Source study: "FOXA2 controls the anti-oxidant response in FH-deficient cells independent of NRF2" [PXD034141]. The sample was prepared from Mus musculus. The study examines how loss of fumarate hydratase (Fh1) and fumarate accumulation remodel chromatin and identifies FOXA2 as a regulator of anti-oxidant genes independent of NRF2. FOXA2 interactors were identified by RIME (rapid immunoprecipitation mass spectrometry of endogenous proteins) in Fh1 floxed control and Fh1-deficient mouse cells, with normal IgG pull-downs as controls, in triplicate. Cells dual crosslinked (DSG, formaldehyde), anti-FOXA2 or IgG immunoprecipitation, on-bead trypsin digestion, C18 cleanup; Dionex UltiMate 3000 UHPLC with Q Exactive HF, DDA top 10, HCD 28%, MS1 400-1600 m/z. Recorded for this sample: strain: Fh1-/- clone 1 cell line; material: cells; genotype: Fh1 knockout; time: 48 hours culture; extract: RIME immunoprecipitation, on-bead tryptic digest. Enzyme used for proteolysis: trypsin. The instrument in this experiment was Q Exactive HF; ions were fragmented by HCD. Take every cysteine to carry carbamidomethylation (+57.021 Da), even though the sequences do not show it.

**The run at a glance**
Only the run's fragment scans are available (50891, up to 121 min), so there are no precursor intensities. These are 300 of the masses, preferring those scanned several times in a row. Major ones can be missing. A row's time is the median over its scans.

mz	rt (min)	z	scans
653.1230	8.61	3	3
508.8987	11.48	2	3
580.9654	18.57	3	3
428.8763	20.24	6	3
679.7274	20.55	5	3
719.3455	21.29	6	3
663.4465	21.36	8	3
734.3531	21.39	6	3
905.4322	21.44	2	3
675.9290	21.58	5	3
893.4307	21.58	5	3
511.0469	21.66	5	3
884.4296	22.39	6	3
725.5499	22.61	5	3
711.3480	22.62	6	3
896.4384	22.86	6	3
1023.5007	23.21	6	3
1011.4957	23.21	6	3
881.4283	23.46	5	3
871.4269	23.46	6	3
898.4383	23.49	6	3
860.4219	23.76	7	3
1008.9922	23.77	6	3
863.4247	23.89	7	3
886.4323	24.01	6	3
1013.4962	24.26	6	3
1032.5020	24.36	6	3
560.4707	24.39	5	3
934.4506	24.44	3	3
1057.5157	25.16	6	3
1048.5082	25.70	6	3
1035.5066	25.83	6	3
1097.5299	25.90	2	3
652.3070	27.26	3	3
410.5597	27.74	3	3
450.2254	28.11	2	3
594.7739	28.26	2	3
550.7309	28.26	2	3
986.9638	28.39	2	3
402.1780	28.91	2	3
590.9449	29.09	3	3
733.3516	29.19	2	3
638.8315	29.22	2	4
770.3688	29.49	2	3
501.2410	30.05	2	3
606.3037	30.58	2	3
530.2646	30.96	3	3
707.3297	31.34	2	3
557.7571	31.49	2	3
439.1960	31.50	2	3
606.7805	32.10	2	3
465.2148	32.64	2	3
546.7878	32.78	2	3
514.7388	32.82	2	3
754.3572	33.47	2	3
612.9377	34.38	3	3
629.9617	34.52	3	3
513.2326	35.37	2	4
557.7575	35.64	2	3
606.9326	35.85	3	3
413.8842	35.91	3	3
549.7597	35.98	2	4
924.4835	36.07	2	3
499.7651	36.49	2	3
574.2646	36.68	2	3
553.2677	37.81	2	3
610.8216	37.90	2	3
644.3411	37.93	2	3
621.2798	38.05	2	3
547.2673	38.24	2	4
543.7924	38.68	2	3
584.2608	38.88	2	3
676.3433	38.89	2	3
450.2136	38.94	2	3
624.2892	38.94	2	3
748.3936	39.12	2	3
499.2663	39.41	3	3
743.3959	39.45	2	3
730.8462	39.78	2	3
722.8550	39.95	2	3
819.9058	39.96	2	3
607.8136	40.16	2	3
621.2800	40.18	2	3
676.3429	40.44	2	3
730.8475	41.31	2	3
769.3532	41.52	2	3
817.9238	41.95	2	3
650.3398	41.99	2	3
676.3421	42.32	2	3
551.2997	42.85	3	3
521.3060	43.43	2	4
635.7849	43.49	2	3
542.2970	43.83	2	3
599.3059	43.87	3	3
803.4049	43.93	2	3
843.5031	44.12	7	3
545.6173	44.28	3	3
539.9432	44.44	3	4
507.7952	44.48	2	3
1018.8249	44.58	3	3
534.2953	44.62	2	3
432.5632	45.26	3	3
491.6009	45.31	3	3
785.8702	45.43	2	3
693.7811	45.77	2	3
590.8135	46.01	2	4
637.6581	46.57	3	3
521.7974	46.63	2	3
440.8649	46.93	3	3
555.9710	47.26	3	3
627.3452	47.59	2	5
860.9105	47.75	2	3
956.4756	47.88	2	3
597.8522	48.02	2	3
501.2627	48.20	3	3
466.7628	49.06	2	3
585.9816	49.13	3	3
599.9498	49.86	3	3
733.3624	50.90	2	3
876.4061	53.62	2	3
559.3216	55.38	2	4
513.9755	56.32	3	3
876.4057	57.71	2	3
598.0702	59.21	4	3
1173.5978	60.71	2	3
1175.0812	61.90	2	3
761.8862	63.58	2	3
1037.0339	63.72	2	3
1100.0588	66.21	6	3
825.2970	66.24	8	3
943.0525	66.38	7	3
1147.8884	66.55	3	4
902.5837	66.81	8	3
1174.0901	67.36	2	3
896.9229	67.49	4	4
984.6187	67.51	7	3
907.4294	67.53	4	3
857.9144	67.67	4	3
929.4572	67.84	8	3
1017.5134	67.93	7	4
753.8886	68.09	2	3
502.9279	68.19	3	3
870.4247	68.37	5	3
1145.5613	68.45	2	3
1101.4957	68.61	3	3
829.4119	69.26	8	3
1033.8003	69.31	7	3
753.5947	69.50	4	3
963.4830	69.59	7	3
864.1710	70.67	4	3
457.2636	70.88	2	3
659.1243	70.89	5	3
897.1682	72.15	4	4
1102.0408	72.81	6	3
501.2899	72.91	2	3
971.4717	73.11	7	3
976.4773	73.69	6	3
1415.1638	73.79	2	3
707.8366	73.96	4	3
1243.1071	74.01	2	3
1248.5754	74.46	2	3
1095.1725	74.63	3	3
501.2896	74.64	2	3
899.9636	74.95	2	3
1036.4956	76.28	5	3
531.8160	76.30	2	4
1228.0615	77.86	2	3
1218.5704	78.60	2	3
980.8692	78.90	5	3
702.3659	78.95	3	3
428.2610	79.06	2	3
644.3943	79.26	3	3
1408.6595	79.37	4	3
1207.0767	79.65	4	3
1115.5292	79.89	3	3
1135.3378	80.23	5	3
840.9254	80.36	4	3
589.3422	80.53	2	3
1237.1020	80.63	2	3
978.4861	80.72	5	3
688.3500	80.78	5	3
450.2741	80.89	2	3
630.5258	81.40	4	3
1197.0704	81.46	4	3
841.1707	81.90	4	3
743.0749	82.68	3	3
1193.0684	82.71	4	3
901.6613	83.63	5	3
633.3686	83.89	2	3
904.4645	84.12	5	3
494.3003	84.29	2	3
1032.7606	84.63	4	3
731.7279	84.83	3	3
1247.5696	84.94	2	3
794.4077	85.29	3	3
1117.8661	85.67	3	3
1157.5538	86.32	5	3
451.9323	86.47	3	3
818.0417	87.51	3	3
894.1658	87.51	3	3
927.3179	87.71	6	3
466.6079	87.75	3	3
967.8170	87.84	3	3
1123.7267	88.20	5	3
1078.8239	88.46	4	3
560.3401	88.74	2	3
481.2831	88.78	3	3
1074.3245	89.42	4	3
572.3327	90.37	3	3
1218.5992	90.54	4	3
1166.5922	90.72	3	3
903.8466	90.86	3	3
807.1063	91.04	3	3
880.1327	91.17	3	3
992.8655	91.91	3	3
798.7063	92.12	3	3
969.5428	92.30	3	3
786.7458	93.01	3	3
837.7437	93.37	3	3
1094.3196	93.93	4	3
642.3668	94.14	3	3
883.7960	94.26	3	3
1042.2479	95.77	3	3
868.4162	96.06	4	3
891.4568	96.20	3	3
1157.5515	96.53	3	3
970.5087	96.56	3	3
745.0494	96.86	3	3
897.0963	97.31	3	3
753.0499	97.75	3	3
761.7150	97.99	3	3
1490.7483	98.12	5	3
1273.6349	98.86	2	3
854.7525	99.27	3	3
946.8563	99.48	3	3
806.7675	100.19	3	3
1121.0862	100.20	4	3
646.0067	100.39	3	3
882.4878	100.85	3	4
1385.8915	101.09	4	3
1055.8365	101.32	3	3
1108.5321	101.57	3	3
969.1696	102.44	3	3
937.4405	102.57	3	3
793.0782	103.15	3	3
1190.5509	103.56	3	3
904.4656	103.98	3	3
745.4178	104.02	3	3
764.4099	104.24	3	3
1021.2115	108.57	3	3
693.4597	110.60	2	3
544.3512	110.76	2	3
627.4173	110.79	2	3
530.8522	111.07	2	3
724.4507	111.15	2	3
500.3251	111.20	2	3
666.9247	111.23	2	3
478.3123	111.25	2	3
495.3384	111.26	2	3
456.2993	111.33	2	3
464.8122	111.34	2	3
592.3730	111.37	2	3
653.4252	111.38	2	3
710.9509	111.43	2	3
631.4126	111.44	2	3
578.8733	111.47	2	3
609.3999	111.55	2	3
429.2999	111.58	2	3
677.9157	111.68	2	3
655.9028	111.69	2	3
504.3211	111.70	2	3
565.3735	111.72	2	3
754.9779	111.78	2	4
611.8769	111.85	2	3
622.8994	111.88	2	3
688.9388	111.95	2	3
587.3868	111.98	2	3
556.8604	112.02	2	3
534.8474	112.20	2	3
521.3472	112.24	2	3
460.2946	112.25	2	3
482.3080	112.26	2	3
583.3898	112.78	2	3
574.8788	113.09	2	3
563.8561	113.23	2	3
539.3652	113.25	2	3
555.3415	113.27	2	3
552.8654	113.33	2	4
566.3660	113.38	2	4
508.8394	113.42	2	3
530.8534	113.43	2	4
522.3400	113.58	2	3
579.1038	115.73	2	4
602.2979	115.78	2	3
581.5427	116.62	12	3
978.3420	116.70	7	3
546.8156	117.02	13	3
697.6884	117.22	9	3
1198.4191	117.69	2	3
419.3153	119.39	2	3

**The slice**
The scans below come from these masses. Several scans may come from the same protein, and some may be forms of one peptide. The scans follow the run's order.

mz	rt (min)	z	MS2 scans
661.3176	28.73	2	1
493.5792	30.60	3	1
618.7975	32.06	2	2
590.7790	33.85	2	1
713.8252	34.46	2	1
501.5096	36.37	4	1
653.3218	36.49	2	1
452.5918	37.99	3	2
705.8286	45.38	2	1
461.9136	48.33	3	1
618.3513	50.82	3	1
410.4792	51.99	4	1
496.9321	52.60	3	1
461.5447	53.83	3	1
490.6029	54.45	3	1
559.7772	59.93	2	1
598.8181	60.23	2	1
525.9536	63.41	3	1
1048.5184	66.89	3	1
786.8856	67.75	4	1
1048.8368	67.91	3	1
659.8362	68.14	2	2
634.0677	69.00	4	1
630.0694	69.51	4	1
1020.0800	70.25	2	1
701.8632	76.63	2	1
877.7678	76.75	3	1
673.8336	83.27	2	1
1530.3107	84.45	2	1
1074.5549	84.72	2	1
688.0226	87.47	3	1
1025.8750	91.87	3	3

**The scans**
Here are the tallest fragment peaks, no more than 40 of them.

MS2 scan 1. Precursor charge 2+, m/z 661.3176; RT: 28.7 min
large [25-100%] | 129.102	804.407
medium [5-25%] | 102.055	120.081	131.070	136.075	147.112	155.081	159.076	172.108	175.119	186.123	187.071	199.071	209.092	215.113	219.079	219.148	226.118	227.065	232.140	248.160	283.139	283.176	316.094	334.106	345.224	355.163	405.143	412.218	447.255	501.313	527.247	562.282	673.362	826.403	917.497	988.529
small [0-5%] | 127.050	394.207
Best candidate: GEM[+15.9949]AIK[+114.0317]DAQTK
Assignment confidence: fairly high
Source protein: Keratin, type II cytoskeletal 8 (Krt8, P11679) (or a close relative)
Interpreted peaks: 147.112 is y1 +K, 248.160 is y2 +T, 447.255 is y4 +AQ, 562.282 is y5 +D, 804.407 is y6 +K[+114.0317], 917.497 is y7 +I, 988.529 is y8 +A, 187.071 is b2 +GE, 334.106 is b3 +M[+15.9949], 405.143 is b4 +A, 129.102 is y1-H2O, 316.094 is b3-H2O, 159.076 is a2, 102.055 is Imm-E

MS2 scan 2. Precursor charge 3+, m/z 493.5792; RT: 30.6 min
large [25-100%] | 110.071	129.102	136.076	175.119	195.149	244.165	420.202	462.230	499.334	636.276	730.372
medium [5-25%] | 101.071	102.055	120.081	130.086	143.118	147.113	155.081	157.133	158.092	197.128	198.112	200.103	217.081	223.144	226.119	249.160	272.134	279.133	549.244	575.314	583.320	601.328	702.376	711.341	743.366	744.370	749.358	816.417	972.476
Best candidate: RTK[+114.0317]TEISEMNR
Assignment confidence: fairly high
Source protein: Keratin, type II cytoskeletal 8 (Krt8, P11679) (or a close relative)
Interpreted peaks: 175.119 is y1 +R, 420.202 is y3 +MN, 549.244 is y4 +E, 636.276 is y5 +S, 749.358 is y6 +I, 601.328 is b4, 730.372 is b5 +E, 158.092 is y1-NH3, 272.134 is y2-NH3, 583.320 is b4-H2O, 702.376 is a5, 102.055 is Imm-E

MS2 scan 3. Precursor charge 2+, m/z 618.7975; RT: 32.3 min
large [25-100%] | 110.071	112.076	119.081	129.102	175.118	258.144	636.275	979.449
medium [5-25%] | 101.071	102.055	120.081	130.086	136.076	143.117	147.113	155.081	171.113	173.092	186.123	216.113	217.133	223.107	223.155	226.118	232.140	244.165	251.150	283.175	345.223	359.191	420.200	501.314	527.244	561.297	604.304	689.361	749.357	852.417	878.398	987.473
Against scan 2, this peptide measures about 242.14 Da lighter. Recurring here: that scan's y1, y3, y5 and y6. Moved by the same mass: that scan's b4 to 359.191 (b3 here).
Best candidate: TK[+27.9949]TEISEMNR
Assignment confidence: medium
Alternative assignments: [+27.9949]-TKTEISEMNR, very low
Source protein: Keratin, type II cytoskeletal 8 (Krt8, P11679) (or a close relative)
Interpreted peaks, assuming the first: 175.118 is y1 +R, 420.200 is y3 +MN, 636.275 is y5 +SE, 749.357 is y6 +I, 878.398 is y7 +E, 979.449 is y8 +T, 258.144 is b2 +TK[+27.9949], 359.191 is b3 +T, 102.055 is Imm-E

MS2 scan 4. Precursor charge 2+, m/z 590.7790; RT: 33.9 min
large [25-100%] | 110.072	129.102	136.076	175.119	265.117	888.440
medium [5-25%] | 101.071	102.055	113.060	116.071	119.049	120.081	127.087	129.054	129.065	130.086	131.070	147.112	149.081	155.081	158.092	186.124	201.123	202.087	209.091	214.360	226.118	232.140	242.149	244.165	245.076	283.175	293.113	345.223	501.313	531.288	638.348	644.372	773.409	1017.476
Best candidate: YEDEINK[+114.0317]R
Assignment confidence: fairly high
Source protein: Keratin, type II cytoskeletal 8 (Krt8, P11679) (or a close relative)
Interpreted peaks: 175.119 is y1 +R, 531.288 is y3 +NK[+114.0317], 644.372 is y4 +I, 773.409 is y5 +E, 888.440 is y6 +D, 1017.476 is y7 +E, 293.113 is b2 +YE, 158.092 is y1-NH3, 265.117 is a2, 245.076 is int(ED), 102.055 is Imm-E, 136.076 is Imm-Y

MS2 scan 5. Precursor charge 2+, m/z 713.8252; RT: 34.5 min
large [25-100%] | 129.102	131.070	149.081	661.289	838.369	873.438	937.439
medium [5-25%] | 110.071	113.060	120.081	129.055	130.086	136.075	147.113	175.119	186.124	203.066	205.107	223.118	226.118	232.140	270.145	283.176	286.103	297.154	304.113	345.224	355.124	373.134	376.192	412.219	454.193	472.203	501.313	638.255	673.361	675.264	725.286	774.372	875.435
Best candidate: SDTSVVLSM[+15.9949]DNSR
Assignment confidence: high
Source protein: Keratin, type II cytoskeletal 8 (Krt8, P11679) (or a close relative)
Interpreted peaks: 175.119 is y1 +R, 376.192 is y3 +NS, 638.255 is y5 +M[+15.9949]D, 725.286 is y6 +S, 838.369 is y7 +L, 937.439 is y8 +V, 203.066 is b2 +SD, 304.113 is b3 +T, 661.289 is y6-CH4SO, 774.372 is y7-CH4SO, 873.438 is y8-CH4SO, 286.103 is b3-H2O, 373.134 is b4-H2O, 472.203 is b5-H2O

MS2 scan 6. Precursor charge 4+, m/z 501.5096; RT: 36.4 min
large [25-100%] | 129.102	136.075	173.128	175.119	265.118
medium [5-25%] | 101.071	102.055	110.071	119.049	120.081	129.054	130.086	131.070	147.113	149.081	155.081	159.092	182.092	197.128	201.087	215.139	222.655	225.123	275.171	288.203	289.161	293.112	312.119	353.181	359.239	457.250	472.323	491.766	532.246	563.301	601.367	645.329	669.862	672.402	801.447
Best candidate: YEELQTLAGKHGDDLRR as its M+2 isotope
Assignment confidence: very low
Source protein: Keratin, type II cytoskeletal 8 (Krt8, P11679) (or a close relative), if the peptide is right
Interpreted peaks: 175.119 is y1 +R, 222.655 is y3^2 +LR, 669.862 is y12^2, 293.112 is b2 +YE, 265.118 is a2, 101.071 is Imm-Q, 102.055 is Imm-E, 110.071 is Imm-H, 136.075 is Imm-Y

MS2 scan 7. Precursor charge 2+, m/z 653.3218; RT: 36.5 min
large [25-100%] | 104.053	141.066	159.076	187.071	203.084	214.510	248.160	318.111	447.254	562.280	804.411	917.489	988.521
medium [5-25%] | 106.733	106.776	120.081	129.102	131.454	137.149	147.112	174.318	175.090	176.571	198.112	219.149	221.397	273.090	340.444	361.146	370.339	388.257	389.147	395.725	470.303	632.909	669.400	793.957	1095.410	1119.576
Compared with scan 1, the neutral mass is about 15.99 Da lighter. The peaks in common include that scan's b2, y1, y2, y4, y5, y6, y7 and y8. Shifted by that mass: scan 1's b3 to 318.111, b4 to 389.147.
Best candidate: GEMAIK[+114.0317]DAQTK
Assignment confidence: fairly high
Source protein: Keratin, type II cytoskeletal 8 (Krt8, P11679) (or a close relative)
Interpreted peaks: 147.112 is y1 +K, 248.160 is y2 +T, 447.254 is y4 +AQ, 562.280 is y5 +D, 804.411 is y6 +K[+114.0317], 917.489 is y7 +I, 988.521 is y8 +A, 1119.576 is y9 +M, 187.071 is b2 +GE, 318.111 is b3 +M, 389.147 is b4 +A, 129.102 is y1-H2O, 159.076 is a2, 175.090 is int(MA-CO), 203.084 is int(MA), 104.053 is Imm-M

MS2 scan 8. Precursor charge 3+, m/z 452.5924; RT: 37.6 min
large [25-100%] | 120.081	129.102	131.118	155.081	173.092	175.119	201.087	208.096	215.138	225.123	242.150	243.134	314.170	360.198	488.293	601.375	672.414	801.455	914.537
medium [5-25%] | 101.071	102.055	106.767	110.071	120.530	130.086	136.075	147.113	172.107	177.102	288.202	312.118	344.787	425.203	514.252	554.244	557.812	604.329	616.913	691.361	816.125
Best candidate: LQAEIEALKGQR
Assignment confidence: high
Source protein: Keratin, type II cytoskeletal 8 (Krt8, P11679) (or a close relative)
Interpreted peaks: 175.119 is y1 +R, 360.198 is y3 +GQ, 488.293 is y4 +K, 601.375 is y5 +L, 672.414 is y6 +A, 801.455 is y7 +E, 914.537 is y8 +I, 557.812 is y10^2 +AE, 242.150 is b2 +LQ, 225.123 is b2-NH3, 425.203 is b4-NH3, 173.092 is int(AE-CO), 201.087 is int(AE), 215.138 is int(EI-CO), 243.134 is int(EI), 314.170 is int(AEI), 101.071 is Imm-Q, 102.055 is Imm-E

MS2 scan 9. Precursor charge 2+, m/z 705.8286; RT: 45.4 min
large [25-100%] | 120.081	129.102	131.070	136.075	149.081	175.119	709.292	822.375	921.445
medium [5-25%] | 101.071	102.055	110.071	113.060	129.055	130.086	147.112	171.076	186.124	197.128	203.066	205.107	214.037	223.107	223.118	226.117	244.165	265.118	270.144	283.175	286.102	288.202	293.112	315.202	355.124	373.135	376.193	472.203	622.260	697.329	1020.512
Relative to scan 5, this peptide measures about 15.99 Da lighter. Recurring here: that scan's b2, y1 and y3. Shifted by that mass: scan 5's y5 to 622.260, y6 to 709.292, y7 to 822.375, y8 to 921.445.
Best candidate: SDTSVVLSMDNSR
Assignment confidence: high
Source protein: Keratin, type II cytoskeletal 8 (Krt8, P11679) (or a close relative)
Interpreted peaks: 175.119 is y1 +R, 376.193 is y3 +NS, 622.260 is y5 +MD, 709.292 is y6 +S, 822.375 is y7 +L, 921.445 is y8 +V, 1020.512 is y9 +V, 203.066 is b2 +SD, 286.102 is b3-H2O, 373.135 is b4-H2O, 472.203 is b5-H2O

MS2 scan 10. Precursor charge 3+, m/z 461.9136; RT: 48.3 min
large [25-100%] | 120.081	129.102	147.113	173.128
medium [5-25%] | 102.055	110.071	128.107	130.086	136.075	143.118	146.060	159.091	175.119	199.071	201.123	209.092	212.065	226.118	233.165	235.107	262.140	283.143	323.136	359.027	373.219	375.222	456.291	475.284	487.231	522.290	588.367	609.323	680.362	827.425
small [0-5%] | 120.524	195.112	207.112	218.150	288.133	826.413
Best candidate: SLNNKFASFIDK
Assignment confidence: high
Source protein: Keratin, type II cytoskeletal 8 (Krt8, P11679) (or a close relative)
Interpreted peaks: 147.113 is y1 +K, 262.140 is y2 +D, 375.222 is y3 +I, 522.290 is y4 +F, 609.323 is y5 +S, 680.362 is y6 +A, 827.425 is y7 +F, 201.123 is b2 +SL, 129.102 is y1-H2O, 130.086 is y1-NH3, 173.128 is a2, 207.112 is int(SF-CO), 235.107 is int(SF), 120.081 is Imm-F

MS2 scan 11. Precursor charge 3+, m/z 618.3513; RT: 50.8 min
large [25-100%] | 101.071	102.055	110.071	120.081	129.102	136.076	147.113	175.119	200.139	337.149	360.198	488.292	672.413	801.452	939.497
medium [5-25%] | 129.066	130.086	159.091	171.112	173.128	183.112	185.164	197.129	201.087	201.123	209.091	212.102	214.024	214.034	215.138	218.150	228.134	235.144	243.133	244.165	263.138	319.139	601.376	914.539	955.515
Relative to scan 8, the neutral mass is about 497.28 Da heavier. Shared peaks include that scan's y1, y3, y4, y5, y6, y7 and y8.
Best candidate: NINRLQAEIEALKGQR
Assignment confidence: high
Source protein: Keratin, type II cytoskeletal 8 (Krt8, P11679) (or a close relative)
Interpreted peaks: 175.119 is y1 +R, 360.198 is y3 +GQ, 488.292 is y4 +K, 601.376 is y5 +L, 672.413 is y6 +A, 801.452 is y7 +E, 914.539 is y8 +I, 228.134 is b2 +NI, 939.497 is b8, 200.139 is a2, 101.071 is Imm-Q, 102.055 is Imm-E

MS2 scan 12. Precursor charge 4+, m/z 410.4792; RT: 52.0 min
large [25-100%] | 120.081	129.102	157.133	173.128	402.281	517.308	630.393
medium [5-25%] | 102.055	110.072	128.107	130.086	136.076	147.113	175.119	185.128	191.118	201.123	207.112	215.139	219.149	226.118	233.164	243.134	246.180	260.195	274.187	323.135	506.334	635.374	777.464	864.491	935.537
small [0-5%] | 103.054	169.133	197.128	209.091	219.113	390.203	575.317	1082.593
Compared with scan 10, the neutral mass is about 255.17 Da heavier. Shared peaks include scan 10's b2. Moved by the same mass: scan 10's y1 to 402.281 (y3 here), y2 to 517.308 (y4 here), y3 to 630.393 (y5 here), y4 to 777.464 (y6 here), y5 to 864.491 (y7 here).
Best candidate: SLNNKFASFIDKVR
Assignment confidence: high
Source protein: Keratin, type II cytoskeletal 8 (Krt8, P11679) (or a close relative)
Interpreted peaks: 175.119 is y1 +R, 274.187 is y2 +V, 402.281 is y3 +K, 517.308 is y4 +D, 630.393 is y5 +I, 777.464 is y6 +F, 864.491 is y7 +S, 935.537 is y8 +A, 1082.593 is y9 +F, 201.123 is b2 +SL, 173.128 is a2, 191.118 is int(FA-CO), 219.113 is int(FA), 120.081 is Imm-F

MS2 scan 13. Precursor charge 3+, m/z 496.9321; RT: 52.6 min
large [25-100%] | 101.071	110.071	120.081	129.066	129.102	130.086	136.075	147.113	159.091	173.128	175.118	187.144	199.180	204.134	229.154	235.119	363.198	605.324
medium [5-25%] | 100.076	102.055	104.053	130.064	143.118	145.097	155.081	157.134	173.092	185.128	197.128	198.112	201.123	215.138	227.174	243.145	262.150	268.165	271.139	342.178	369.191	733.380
Best candidate: WSLLQQQK[+114.0317]TSR
Assignment confidence: fairly high
Source protein: Keratin, type II cytoskeletal 8 (Krt8, P11679) (or a close relative)
Interpreted peaks: 175.118 is y1 +R, 262.150 is y2 +S, 363.198 is y3 +T, 605.324 is y4 +K[+114.0317], 733.380 is y5 +Q, 369.191 is b3-H2O, 101.071 is Imm-Q, 159.091 is Imm-W

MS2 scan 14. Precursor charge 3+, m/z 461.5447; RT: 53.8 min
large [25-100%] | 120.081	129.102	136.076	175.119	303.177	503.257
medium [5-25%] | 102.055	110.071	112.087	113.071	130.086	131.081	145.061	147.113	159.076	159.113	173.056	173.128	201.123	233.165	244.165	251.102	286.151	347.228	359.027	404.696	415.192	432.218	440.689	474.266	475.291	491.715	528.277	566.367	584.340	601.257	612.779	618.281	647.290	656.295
Best candidate: ASLEAAIADAEQR plus a calcium ion in place of two protons (+37.947 Da), site not determined
Assignment confidence: fairly high
Source protein: Keratin, type II cytoskeletal 8 (Krt8, P11679) (or a close relative)
Interpreted peaks: 175.119 is y1 +R, 303.177 is y2 +Q, 432.218 is y3 +E, 503.257 is y4 +A, 618.281 is y5 +D, 612.779 is y11^2, 656.295 is y12^2 +S, 159.076 is b2 +AS, 286.151 is y2-NH3, 415.192 is y3-NH3, 601.257 is y5-NH3, 647.290 is y12-H2O^2, 131.081 is a2, 244.165 is a3, 102.055 is Imm-E, 112.087 is Imm-R-NH3

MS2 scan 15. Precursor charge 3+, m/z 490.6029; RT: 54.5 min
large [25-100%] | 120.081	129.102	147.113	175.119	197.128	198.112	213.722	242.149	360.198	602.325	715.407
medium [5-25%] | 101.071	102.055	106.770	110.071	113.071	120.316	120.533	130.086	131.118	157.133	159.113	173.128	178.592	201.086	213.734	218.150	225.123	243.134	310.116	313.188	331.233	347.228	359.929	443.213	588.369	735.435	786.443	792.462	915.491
Against scan 8, this peptide measures about 114.03 Da heavier. Recurring here: that scan's b2, y1 and y3. Shifted by that mass: scan 8's y4 to 602.325, y5 to 715.407, y6 to 786.443, y7 to 915.491.
Best candidate: LQAEIEALK[+114.0317]GQR
Assignment confidence: fairly high
Source protein: Keratin, type II cytoskeletal 8 (Krt8, P11679) (or a close relative)
Interpreted peaks: 175.119 is y1 +R, 360.198 is y3 +GQ, 602.325 is y4 +K[+114.0317], 715.407 is y5 +L, 786.443 is y6 +A, 915.491 is y7 +E, 242.149 is b2 +LQ, 313.188 is b3 +A, 225.123 is b2-NH3, 443.213 is int(AEIE), 101.071 is Imm-Q, 102.055 is Imm-E

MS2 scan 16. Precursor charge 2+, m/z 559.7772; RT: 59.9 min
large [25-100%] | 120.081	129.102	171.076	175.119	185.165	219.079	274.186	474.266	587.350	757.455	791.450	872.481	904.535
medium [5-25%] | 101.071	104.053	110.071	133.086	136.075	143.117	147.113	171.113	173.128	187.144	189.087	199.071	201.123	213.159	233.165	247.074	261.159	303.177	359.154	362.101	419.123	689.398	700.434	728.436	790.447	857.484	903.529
Best candidate: DMDGIIAEVR
Assignment confidence: high
Source protein: Keratin, type II cytoskeletal 8 (Krt8, P11679) (or a close relative)
Interpreted peaks: 175.119 is y1 +R, 274.186 is y2 +V, 474.266 is y4 +AE, 587.350 is y5 +I, 700.434 is y6 +I, 757.455 is y7 +G, 872.481 is y8 +D, 247.074 is b2 +DM, 362.101 is b3 +D, 419.123 is b4 +G, 219.079 is a2, 143.117 is int(GI-CO), 171.113 is int(GI), 104.053 is Imm-M

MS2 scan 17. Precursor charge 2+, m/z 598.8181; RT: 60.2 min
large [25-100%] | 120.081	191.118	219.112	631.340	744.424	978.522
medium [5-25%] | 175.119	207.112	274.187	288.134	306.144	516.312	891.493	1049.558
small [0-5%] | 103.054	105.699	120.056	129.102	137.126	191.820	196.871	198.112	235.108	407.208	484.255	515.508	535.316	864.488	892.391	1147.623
Best candidate: FASFIDK[+114.0317]VR
Assignment confidence: fairly high
Source protein: Keratin, type II cytoskeletal 8 (Krt8, P11679) (or a close relative)
Interpreted peaks: 175.119 is y1 +R, 274.187 is y2 +V, 516.312 is y3 +K[+114.0317], 631.340 is y4 +D, 744.424 is y5 +I, 891.493 is y6 +F, 978.522 is y7 +S, 1049.558 is y8 +A, 219.112 is b2 +FA, 306.144 is b3 +S, 288.134 is b3-H2O, 191.118 is a2, 207.112 is int(SF-CO), 235.108 is int(SF), 120.081 is Imm-F

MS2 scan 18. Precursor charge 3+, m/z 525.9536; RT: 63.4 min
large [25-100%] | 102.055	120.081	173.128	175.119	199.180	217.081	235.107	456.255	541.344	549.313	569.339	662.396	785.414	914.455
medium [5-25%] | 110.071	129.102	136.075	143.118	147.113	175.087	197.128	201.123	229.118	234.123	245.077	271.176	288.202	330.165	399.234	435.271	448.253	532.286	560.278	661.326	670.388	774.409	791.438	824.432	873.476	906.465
Best candidate: RLEGLTDEINFLR
Assignment confidence: high
Source protein: Keratin, type II cytoskeletal 8 (Krt8, P11679) (or a close relative)
Interpreted peaks: 175.119 is y1 +R, 288.202 is y2 +L, 435.271 is y3 +F, 549.313 is y4 +N, 662.396 is y5 +I, 791.438 is y6 +E, 906.465 is y7 +D, 399.234 is b3 +RLE, 456.255 is b4 +G, 569.339 is b5 +L, 670.388 is b6 +T, 785.414 is b7 +D, 914.455 is b8 +E, 271.176 is y2-NH3, 532.286 is y4-NH3, 774.409 is y6-NH3, 541.344 is a5, 217.081 is int(TD), 245.077 is int(DE), 330.165 is int(LTD), 102.055 is Imm-E, 120.081 is Imm-F

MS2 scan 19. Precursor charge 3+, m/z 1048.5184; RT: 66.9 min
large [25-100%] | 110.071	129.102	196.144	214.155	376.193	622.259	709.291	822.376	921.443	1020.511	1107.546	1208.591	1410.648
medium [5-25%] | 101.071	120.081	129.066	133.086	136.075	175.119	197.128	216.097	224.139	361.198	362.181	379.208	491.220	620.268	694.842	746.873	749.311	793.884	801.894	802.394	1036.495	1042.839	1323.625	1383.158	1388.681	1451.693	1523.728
Relative to scan 9, this peptide measures about 1732.89 Da heavier. Recurring here: scan 9's y1, y3, y5, y6, y7, y8 and y9.
Best candidate: QIHEEEIRELQSQISDTSVVLSMDNSR
Assignment confidence: high
Source protein: Keratin, type II cytoskeletal 8 (Krt8, P11679) (or a close relative)
Interpreted peaks: 175.119 is y1 +R, 376.193 is y3 +NS, 491.220 is y4 +D, 622.259 is y5 +M, 709.291 is y6 +S, 822.376 is y7 +L, 921.443 is y8 +V, 1020.511 is y9 +V, 1107.546 is y10 +S, 1208.591 is y11 +T, 1323.625 is y12 +D, 1410.648 is y13 +S, 1523.728 is y14 +I, 1383.158 is y24^2, 1451.693 is y25^2 +H, 379.208 is b3 +QIH, 746.873 is b12^2, 224.139 is b2-H2O, 361.198 is b3-H2O, 362.181 is b3-NH3, 620.268 is b5-NH3, 749.311 is b6-NH3, 1388.681 is b11-NH3, 694.842 is b11-NH3^2, 801.894 is b13-H2O^2, 802.394 is b13-NH3^2, 101.071 is a1, 214.155 is a2, 1042.839 is precursor-NH3^3, 216.097 is int(QS), 110.071 is Imm-H

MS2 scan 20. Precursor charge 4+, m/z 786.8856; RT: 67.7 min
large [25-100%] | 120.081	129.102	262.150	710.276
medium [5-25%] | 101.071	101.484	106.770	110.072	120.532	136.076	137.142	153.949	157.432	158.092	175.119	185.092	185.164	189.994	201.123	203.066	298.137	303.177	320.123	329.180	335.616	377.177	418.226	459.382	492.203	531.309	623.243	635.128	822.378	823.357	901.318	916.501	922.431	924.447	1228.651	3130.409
Compared with scan 19, this peptide measures about 0.98 Da heavier. Recurring here: scan 19's y1. Moved by the same mass: that scan's y3 to 377.177, y4 to 492.203, y5 to 623.243, y6 to 710.276, y7 to 823.357.
Best candidate: QIHEEEIRELQSQISDTSVVLSMDN[+0.9840]SR
Assignment confidence: fairly high
Source protein: Keratin, type II cytoskeletal 8 (Krt8, P11679) (or a close relative)
Interpreted peaks: 175.119 is y1 +R, 262.150 is y2 +S, 377.177 is y3 +N[+0.9840], 492.203 is y4 +D, 623.243 is y5 +M, 710.276 is y6 +S, 823.357 is y7 +L, 922.431 is y8 +V, 158.092 is y1-NH3, 101.071 is a1, 201.123 is int(IS), 203.066 is int(SD), 329.180 is int(LQS), 110.072 is Imm-H

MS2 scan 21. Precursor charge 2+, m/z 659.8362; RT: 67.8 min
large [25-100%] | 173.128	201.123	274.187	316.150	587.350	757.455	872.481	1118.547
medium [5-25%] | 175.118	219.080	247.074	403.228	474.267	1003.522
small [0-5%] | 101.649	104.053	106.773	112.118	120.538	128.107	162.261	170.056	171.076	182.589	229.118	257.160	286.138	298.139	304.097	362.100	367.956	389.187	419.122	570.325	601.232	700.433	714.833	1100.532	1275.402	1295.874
Against scan 16, this peptide measures about 200.12 Da heavier. Shared peaks include that scan's y1, y2, y4, y5, y6, y7 and y8.
Best candidate: SLDMDGIIAEVR
Assignment confidence: high
Source protein: Keratin, type II cytoskeletal 8 (Krt8, P11679) (or a close relative)
Interpreted peaks: 175.118 is y1 +R, 274.187 is y2 +V, 403.228 is y3 +E, 474.267 is y4 +A, 587.350 is y5 +I, 700.433 is y6 +I, 757.455 is y7 +G, 872.481 is y8 +D, 1003.522 is y9 +M, 1118.547 is y10 +D, 201.123 is b2 +SL, 316.150 is b3 +D, 257.160 is y2-NH3, 570.325 is y5-NH3, 1100.532 is y10-H2O, 298.139 is b3-H2O, 601.232 is b6-H2O, 173.128 is a2, 219.080 is int(DM-CO), 229.118 is int(LD), 247.074 is int(DM), 286.138 is int(DGI), 304.097 is int(MDG), 362.100 is int(DMD), 419.122 is int(DMDG), 104.053 is Imm-M

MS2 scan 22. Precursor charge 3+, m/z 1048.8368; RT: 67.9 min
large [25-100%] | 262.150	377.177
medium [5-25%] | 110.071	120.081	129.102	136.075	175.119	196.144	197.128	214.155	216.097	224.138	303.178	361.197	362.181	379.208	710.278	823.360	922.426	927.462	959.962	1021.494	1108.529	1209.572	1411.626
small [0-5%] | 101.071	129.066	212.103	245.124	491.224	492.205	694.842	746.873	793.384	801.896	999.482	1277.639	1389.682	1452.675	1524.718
Same neutral mass as scan 20, at another charge and at about the same time. Shared peaks include that scan's y1, y2, y3, y4, y6, y7 and y8.
Best candidate: QIHEEEIRELQSQISDTSVVLSMDN[+0.9840]SR
Assignment confidence: high
Source protein: Keratin, type II cytoskeletal 8 (Krt8, P11679) (or a close relative)
Interpreted peaks: 175.119 is y1 +R, 262.150 is y2 +S, 377.177 is y3 +N[+0.9840], 492.205 is y4 +D, 710.278 is y6 +SM, 823.360 is y7 +L, 922.426 is y8 +V, 1021.494 is y9 +V, 1108.529 is y10 +S, 1209.572 is y11 +T, 1411.626 is y13 +SD, 1524.718 is y14 +I, 379.208 is b3 +QIH, 1277.639 is b10, 746.873 is b12^2 +QS, 245.124 is y2-NH3, 224.138 is b2-H2O, 361.197 is b3-H2O, 362.181 is b3-NH3, 491.224 is b4-NH3, 694.842 is b11-NH3^2, 801.896 is b13-H2O^2, 959.962 is b16-NH3^2, 101.071 is a1, 214.155 is a2, 216.097 is int(QS), 110.071 is Imm-H

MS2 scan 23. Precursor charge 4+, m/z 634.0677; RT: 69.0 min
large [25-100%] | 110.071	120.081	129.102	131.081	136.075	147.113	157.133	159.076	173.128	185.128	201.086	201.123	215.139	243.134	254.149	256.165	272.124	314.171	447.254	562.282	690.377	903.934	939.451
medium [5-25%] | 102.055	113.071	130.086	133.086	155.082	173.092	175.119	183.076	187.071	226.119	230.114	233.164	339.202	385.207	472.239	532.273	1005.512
Relative to scan 1, this peptide measures about 1211.62 Da heavier. The peaks in common include that scan's y1, y4 and y5.
Best candidate: ASLEAAIADAEQRGEM[+15.9949]AIKDAQTK
Assignment confidence: fairly high
Source protein: Keratin, type II cytoskeletal 8 (Krt8, P11679) (or a close relative)
Interpreted peaks: 147.113 is y1 +K, 447.254 is y4 +AQT, 562.282 is y5 +D, 690.377 is y6 +K, 903.934 is y16^2, 939.451 is y17^2 +A, 159.076 is b2 +AS, 472.239 is b5 +LEA, 129.102 is y1-H2O, 130.086 is y1-NH3, 254.149 is b3-H2O, 131.081 is a2, 256.165 is int(AAI), 272.124 is int(EAA), 314.171 is int(LEA), 385.207 is int(LEAA), 102.055 is Imm-E

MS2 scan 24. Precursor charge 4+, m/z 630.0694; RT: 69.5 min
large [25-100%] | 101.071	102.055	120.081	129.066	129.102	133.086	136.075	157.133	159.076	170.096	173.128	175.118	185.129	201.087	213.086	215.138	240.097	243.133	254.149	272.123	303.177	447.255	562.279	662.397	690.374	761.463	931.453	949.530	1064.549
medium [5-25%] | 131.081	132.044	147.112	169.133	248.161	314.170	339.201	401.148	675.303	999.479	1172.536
Relative to scan 23, the neutral mass is about 15.99 Da lighter. Shared peaks include scan 23's b2, y1, y4, y5 and y6. Shifted by that mass, divided by the ion's charge: scan 23's y17^2 to 931.453.
Best candidate: ASLEAAIADAEQRGEMAIKDAQTK
Assignment confidence: fairly high
Source protein: Keratin, type II cytoskeletal 8 (Krt8, P11679) (or a close relative)
Interpreted peaks: 147.112 is y1 +K, 248.161 is y2 +T, 447.255 is y4 +AQ, 562.279 is y5 +D, 690.374 is y6 +K, 931.453 is y17^2, 159.076 is b2 +AS, 129.102 is y1-H2O, 254.149 is b3-H2O, 131.081 is a2, 101.071 is Imm-Q, 102.055 is Imm-E

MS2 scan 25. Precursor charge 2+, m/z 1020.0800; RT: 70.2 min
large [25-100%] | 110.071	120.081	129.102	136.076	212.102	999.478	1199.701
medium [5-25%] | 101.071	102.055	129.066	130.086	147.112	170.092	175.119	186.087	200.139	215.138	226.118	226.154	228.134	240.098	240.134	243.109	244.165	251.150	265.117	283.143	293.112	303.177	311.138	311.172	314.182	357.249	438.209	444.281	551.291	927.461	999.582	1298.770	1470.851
Best candidate: GGAGVGGITAVTVNQSLLSPLK
Assignment confidence: fairly high
Source protein: Keratin, type II cytoskeletal 8 (Krt8, P11679) (or a close relative)
Interpreted peaks: 147.112 is y1 +K, 357.249 is y3 +PL, 444.281 is y4 +S, 999.582 is y9, 1199.701 is y11 +TV, 1298.770 is y12 +V, 1470.851 is y14 +TA, 186.087 is b3 +GGA, 243.109 is b4 +G, 129.102 is y1-H2O, 130.086 is y1-NH3, 438.209 is b7-H2O, 551.291 is b8-H2O, 228.134 is int(AGV), 101.071 is Imm-Q

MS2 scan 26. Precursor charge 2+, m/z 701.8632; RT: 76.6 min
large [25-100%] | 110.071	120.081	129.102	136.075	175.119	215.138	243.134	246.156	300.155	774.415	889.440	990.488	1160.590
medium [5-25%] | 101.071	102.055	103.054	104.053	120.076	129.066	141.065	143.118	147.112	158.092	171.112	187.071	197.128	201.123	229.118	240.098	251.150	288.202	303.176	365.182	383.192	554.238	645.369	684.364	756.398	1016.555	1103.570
Best candidate: LEGLTDEIN[-17.0265]FLR
Assignment confidence: medium
Source protein: Keratin, type II cytoskeletal 8 (Krt8, P11679) (or a close relative), if the peptide is right
Interpreted peaks: 175.119 is y1 +R, 288.202 is y2 +L, 645.369 is y5 +IN[-17.0265]F, 774.415 is y6 +E, 889.440 is y7 +D, 990.488 is y8 +T, 1103.570 is y9 +L, 1160.590 is y10 +G, 243.134 is b2 +LE, 300.155 is b3 +G, 158.092 is y1-NH3, 756.398 is y6-H2O, 215.138 is a2, 143.118 is int(GL-CO), 171.112 is int(GL), 187.071 is int(EG), 102.055 is Imm-E, 120.081 is Imm-F

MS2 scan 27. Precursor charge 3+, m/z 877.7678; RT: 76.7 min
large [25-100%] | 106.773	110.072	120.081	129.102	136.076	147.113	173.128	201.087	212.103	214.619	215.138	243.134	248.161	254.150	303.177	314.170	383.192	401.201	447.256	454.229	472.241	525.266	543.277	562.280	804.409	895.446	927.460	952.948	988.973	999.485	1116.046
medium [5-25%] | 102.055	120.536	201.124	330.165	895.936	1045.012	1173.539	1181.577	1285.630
Best candidate: ASLEAAIADAEQRGEMAIK[+114.0317]DAQTK
Assignment confidence: low
Source protein: Keratin, type II cytoskeletal 8 (Krt8, P11679) (or a close relative), if the peptide is right
Interpreted peaks: 147.113 is y1 +K, 248.161 is y2 +T, 447.256 is y4 +AQ, 562.280 is y5 +D, 804.409 is y6 +K[+114.0317], 895.446 is y15^2, 952.948 is y16^2 +D, 1045.012 is y18^2 +IA, 1116.046 is y20^2 +AA, 401.201 is b4, 472.241 is b5 +A, 543.277 is b6 +A, 129.102 is y1-H2O, 254.150 is b3-H2O, 383.192 is b4-H2O, 454.229 is b5-H2O, 525.266 is b6-H2O, 173.128 is int(SL-CO), 201.087 is int(EA), 201.124 is int(SL), 215.138 is int(LE-CO), 243.134 is int(LE), 314.170 is int(LEA), 330.165 is int(SLE), 102.055 is Imm-E

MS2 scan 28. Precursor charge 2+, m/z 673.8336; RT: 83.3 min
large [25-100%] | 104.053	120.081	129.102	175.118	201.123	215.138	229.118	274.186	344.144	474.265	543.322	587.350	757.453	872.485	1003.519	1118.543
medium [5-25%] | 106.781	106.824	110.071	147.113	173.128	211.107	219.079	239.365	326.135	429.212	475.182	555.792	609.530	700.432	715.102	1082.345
Relative to scan 21, the neutral mass is about 27.99 Da heavier. Shared peaks include scan 21's y2, y4, y5, y6, y7, y8, y9 and y10. Shifted by that mass: that scan's b2 to 229.118, b3 to 344.144.
Best candidate: [+27.9949]-SLDMDGIIAEVR
Assignment confidence: medium
Alternative assignments: S[+27.9949]LDMDGIIAEVR, very low
Source protein: Keratin, type II cytoskeletal 8 (Krt8, P11679) (or a close relative)
Interpreted peaks, assuming the first: 175.118 is y1 +R, 274.186 is y2 +V, 474.265 is y4 +AE, 587.350 is y5 +I, 700.432 is y6 +I, 757.453 is y7 +G, 872.485 is y8 +D, 1003.519 is y9 +M, 1118.543 is y10 +D, 229.118 is b2 +[+27.9949]-SL, 344.144 is b3 +D, 475.182 is b4 +M, 211.107 is b2-H2O, 326.135 is b3-H2O, 201.123 is a2, 104.053 is Imm-M

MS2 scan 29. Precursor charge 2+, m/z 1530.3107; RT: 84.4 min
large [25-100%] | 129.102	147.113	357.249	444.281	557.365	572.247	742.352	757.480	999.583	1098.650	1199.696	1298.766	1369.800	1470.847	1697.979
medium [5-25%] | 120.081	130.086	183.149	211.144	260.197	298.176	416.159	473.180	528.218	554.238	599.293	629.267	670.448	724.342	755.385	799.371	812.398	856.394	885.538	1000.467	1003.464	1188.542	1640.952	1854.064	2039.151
Relative to scan 25, this peptide measures about 1020.46 Da heavier. Shared peaks include scan 25's y1, y3, y4, y9, y11, y12 and y14.
Best candidate: GSMGTGVGLGGFGGAGVGGITAVTVNQSLLSPLK
Assignment confidence: high
Source protein: Keratin, type II cytoskeletal 8 (Krt8, P11679) (or a close relative)
Interpreted peaks: 147.113 is y1 +K, 260.197 is y2 +L, 357.249 is y3 +P, 444.281 is y4 +S, 557.365 is y5 +L, 670.448 is y6 +L, 757.480 is y7 +S, 885.538 is y8 +Q, 999.583 is y9 +N, 1098.650 is y10 +V, 1199.696 is y11 +T, 1298.766 is y12 +V, 1369.800 is y13 +A, 1470.847 is y14 +T, 1640.952 is y16 +GI, 1697.979 is y17 +G, 1854.064 is y19 +GV, 2039.151 is y22 +GGA, 129.102 is y1-H2O, 130.086 is y1-NH3, 416.159 is b5-H2O, 473.180 is b6-H2O, 572.247 is b7-H2O, 629.267 is b8-H2O, 742.352 is b9-H2O, 799.371 is b10-H2O, 856.394 is b11-H2O, 1003.464 is b12-H2O, 1188.542 is b15-H2O, 183.149 is int(PL-CO), 211.144 is int(PL), 298.176 is int(LSP), 120.081 is Imm-F

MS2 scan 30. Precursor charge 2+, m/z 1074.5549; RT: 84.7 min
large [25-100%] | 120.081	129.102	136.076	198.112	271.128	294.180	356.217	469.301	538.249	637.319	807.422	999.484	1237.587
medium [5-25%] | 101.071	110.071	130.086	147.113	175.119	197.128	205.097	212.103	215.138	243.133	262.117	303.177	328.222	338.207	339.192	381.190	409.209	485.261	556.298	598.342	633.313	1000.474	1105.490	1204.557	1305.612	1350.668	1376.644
Best candidate: LK[+114.0317]LEAELGNMQGLVEDFK
Assignment confidence: fairly high
Source protein: Keratin, type II cytoskeletal 8 (Krt8, P11679) (or a close relative)
Interpreted peaks: 147.113 is y1 +K, 294.180 is y2 +F, 409.209 is y3 +D, 538.249 is y4 +E, 637.319 is y5 +V, 807.422 is y7 +GL, 1237.587 is y11, 1350.668 is y12 +L, 356.217 is b2 +LK[+114.0317], 469.301 is b3 +L, 598.342 is b4 +E, 129.102 is y1-H2O, 130.086 is y1-NH3, 338.207 is b2-H2O, 339.192 is b2-NH3, 328.222 is a2, 215.138 is int(LE-CO), 243.133 is int(LE), 485.261 is int(K[+114.0317]LE), 556.298 is int(K[+114.0317]LEA), 101.071 is Imm-Q, 120.081 is Imm-F

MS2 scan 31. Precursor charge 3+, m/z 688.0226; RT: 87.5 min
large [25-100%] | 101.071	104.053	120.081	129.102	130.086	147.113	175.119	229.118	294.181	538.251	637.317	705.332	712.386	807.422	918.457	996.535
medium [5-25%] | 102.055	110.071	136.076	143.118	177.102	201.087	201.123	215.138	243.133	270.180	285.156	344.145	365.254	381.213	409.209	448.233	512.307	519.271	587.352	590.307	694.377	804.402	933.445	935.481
Compared with scan 30, the neutral mass is about 86.05 Da lighter. The peaks in common include that scan's y1, y2, y3, y4, y5 and y7.
Best candidate: [+27.9949]-LKLEAELGNMQGLVEDFK
Assignment confidence: low
Alternative assignments: LK[+27.9949]LEAELGNMQGLVEDFK, very low
Source protein: Keratin, type II cytoskeletal 8 (Krt8, P11679) (or a close relative)
Interpreted peaks, assuming the first: 147.113 is y1 +K, 294.181 is y2 +F, 409.209 is y3 +D, 538.251 is y4 +E, 637.317 is y5 +V, 807.422 is y7 +GL, 935.481 is y8 +Q, 270.180 is b2 +[+27.9949]-LK, 512.307 is b4 +LE, 712.386 is b6 +AE, 996.535 is b9 +LGN, 129.102 is y1-H2O, 130.086 is y1-NH3, 918.457 is y8-NH3, 365.254 is b3-H2O, 694.377 is b6-H2O, 201.087 is int(EA), 201.123 is int(VE-CO), 215.138 is int(LE-CO), 229.118 is int(VE), 243.133 is int(LE), 285.156 is int(LGN), 344.145 is int(VED), 101.071 is Imm-Q, 102.055 is Imm-E, 104.053 is Imm-M, 120.081 is Imm-F

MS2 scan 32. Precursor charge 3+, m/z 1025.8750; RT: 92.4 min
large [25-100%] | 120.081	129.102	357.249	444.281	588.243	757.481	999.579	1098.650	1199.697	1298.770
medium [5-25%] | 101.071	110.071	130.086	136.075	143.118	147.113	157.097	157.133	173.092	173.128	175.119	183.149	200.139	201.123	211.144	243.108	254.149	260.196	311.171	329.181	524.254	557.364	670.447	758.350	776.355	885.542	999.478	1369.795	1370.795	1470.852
Against scan 29, this peptide measures about 16.00 Da heavier. Shared peaks include scan 29's y7, y8, y9, y10, y11, y12, y13 and y14.
Best candidate: GSM[+15.9949]GTGVGLGGFGGAGVGGITAVTVNQSLLSPLK
Assignment confidence: fairly high
Source protein: Keratin, type II cytoskeletal 8 (Krt8, P11679) (or a close relative)
Interpreted peaks: 147.113 is y1 +K, 260.196 is y2 +L, 357.249 is y3 +P, 444.281 is y4 +S, 557.364 is y5 +L, 670.447 is y6 +L, 757.481 is y7 +S, 885.542 is y8 +Q, 999.579 is y9 +N, 1098.650 is y10 +V, 1199.697 is y11 +T, 1298.770 is y12 +V, 1369.795 is y13 +A, 1470.852 is y14 +T, 776.355 is b9, 129.102 is y1-H2O, 130.086 is y1-NH3, 588.243 is b7-H2O, 758.350 is b9-H2O, 157.097 is int(GV), 173.092 is int(TA), 173.128 is int(VT-CO), 183.149 is int(PL-CO), 201.123 is int(VT), 211.144 is int(PL), 243.108 is int(NQ), 311.171 is int(QSL-H2O), 329.181 is int(QSL), 101.071 is Imm-Q, 120.081 is Imm-F, 1370.795 is y13 13C

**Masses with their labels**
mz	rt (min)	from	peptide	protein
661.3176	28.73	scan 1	GEM[+15.9949]AIK[+114.0317]DAQTK	Krt8 (or a close relative)
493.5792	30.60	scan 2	RTK[+114.0317]TEISEMNR	Krt8 (or a close relative)
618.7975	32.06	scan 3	TK[+27.9949]TEISEMNR (site uncertain)	Krt8 (or a close relative)
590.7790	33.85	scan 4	YEDEINK[+114.0317]R	Krt8 (or a close relative)
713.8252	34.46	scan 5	SDTSVVLSM[+15.9949]DNSR	Krt8 (or a close relative)
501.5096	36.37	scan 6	YEELQTLAGKHGDDLRR as its M+2 isotope (only a guess)	Krt8 (or a close relative), if the peptide is right
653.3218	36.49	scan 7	GEMAIK[+114.0317]DAQTK	Krt8 (or a close relative)
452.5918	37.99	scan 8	LQAEIEALKGQR	Krt8 (or a close relative)
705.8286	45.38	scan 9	SDTSVVLSMDNSR	Krt8 (or a close relative)
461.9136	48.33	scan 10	SLNNKFASFIDK	Krt8 (or a close relative)
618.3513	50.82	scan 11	NINRLQAEIEALKGQR	Krt8 (or a close relative)
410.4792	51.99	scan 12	SLNNKFASFIDKVR	Krt8 (or a close relative)
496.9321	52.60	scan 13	WSLLQQQK[+114.0317]TSR	Krt8 (or a close relative)
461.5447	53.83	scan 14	ASLEAAIADAEQR, carrying a calcium ion in place of two protons (+37.947 Da) at an undetermined site	Krt8 (or a close relative)
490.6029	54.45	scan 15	LQAEIEALK[+114.0317]GQR	Krt8 (or a close relative)
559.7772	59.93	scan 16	DMDGIIAEVR	Krt8 (or a close relative)
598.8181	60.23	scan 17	FASFIDK[+114.0317]VR	Krt8 (or a close relative)
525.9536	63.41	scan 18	RLEGLTDEINFLR	Krt8 (or a close relative)
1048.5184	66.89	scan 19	QIHEEEIRELQSQISDTSVVLSMDNSR	Krt8 (or a close relative)
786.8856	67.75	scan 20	QIHEEEIRELQSQISDTSVVLSMDN[+0.9840]SR	Krt8 (or a close relative)
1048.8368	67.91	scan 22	QIHEEEIRELQSQISDTSVVLSMDN[+0.9840]SR	Krt8 (or a close relative)
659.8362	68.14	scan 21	SLDMDGIIAEVR	Krt8 (or a close relative)
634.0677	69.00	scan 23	ASLEAAIADAEQRGEM[+15.9949]AIKDAQTK	Krt8 (or a close relative)
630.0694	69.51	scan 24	ASLEAAIADAEQRGEMAIKDAQTK	Krt8 (or a close relative)
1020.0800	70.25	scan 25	GGAGVGGITAVTVNQSLLSPLK	Krt8 (or a close relative)
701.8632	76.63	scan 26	LEGLTDEIN[-17.0265]FLR (uncertain)	Krt8 (or a close relative), if the peptide is right
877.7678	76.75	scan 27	ASLEAAIADAEQRGEMAIK[+114.0317]DAQTK (only a guess)	Krt8 (or a close relative), if the peptide is right
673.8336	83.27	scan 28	[+27.9949]-SLDMDGIIAEVR (site uncertain)	Krt8 (or a close relative)
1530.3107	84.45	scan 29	GSMGTGVGLGGFGGAGVGGITAVTVNQSLLSPLK	Krt8 (or a close relative)
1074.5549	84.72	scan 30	LK[+114.0317]LEAELGNMQGLVEDFK	Krt8 (or a close relative)
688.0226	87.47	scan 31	[+27.9949]-LKLEAELGNMQGLVEDFK (site uncertain)	Krt8 (or a close relative)
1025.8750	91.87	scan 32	GSM[+15.9949]GTGVGLGGFGGAGVGGITAVTVNQSLLSPLK	Krt8 (or a close relative)

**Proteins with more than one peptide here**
- Scans 1, 2, 3, 4, 5, 7, 8, 9, 10, 11, 12, 13, 14, 15, 16, 17, 18, 19, 20, 21, 22, 23, 24, 25, 28, 29, 30, 31 and 32: 20 peptides of Keratin, type II cytoskeletal 8 (Krt8, P11679). These scans cover residues 50-83, 103-116, 129-139, 165-182, 185-192, 219-270 and 308-358 of its 490 residues. 3 of the peptides could also come from a close relative. Scans 6, 26 and 27 may belong here too.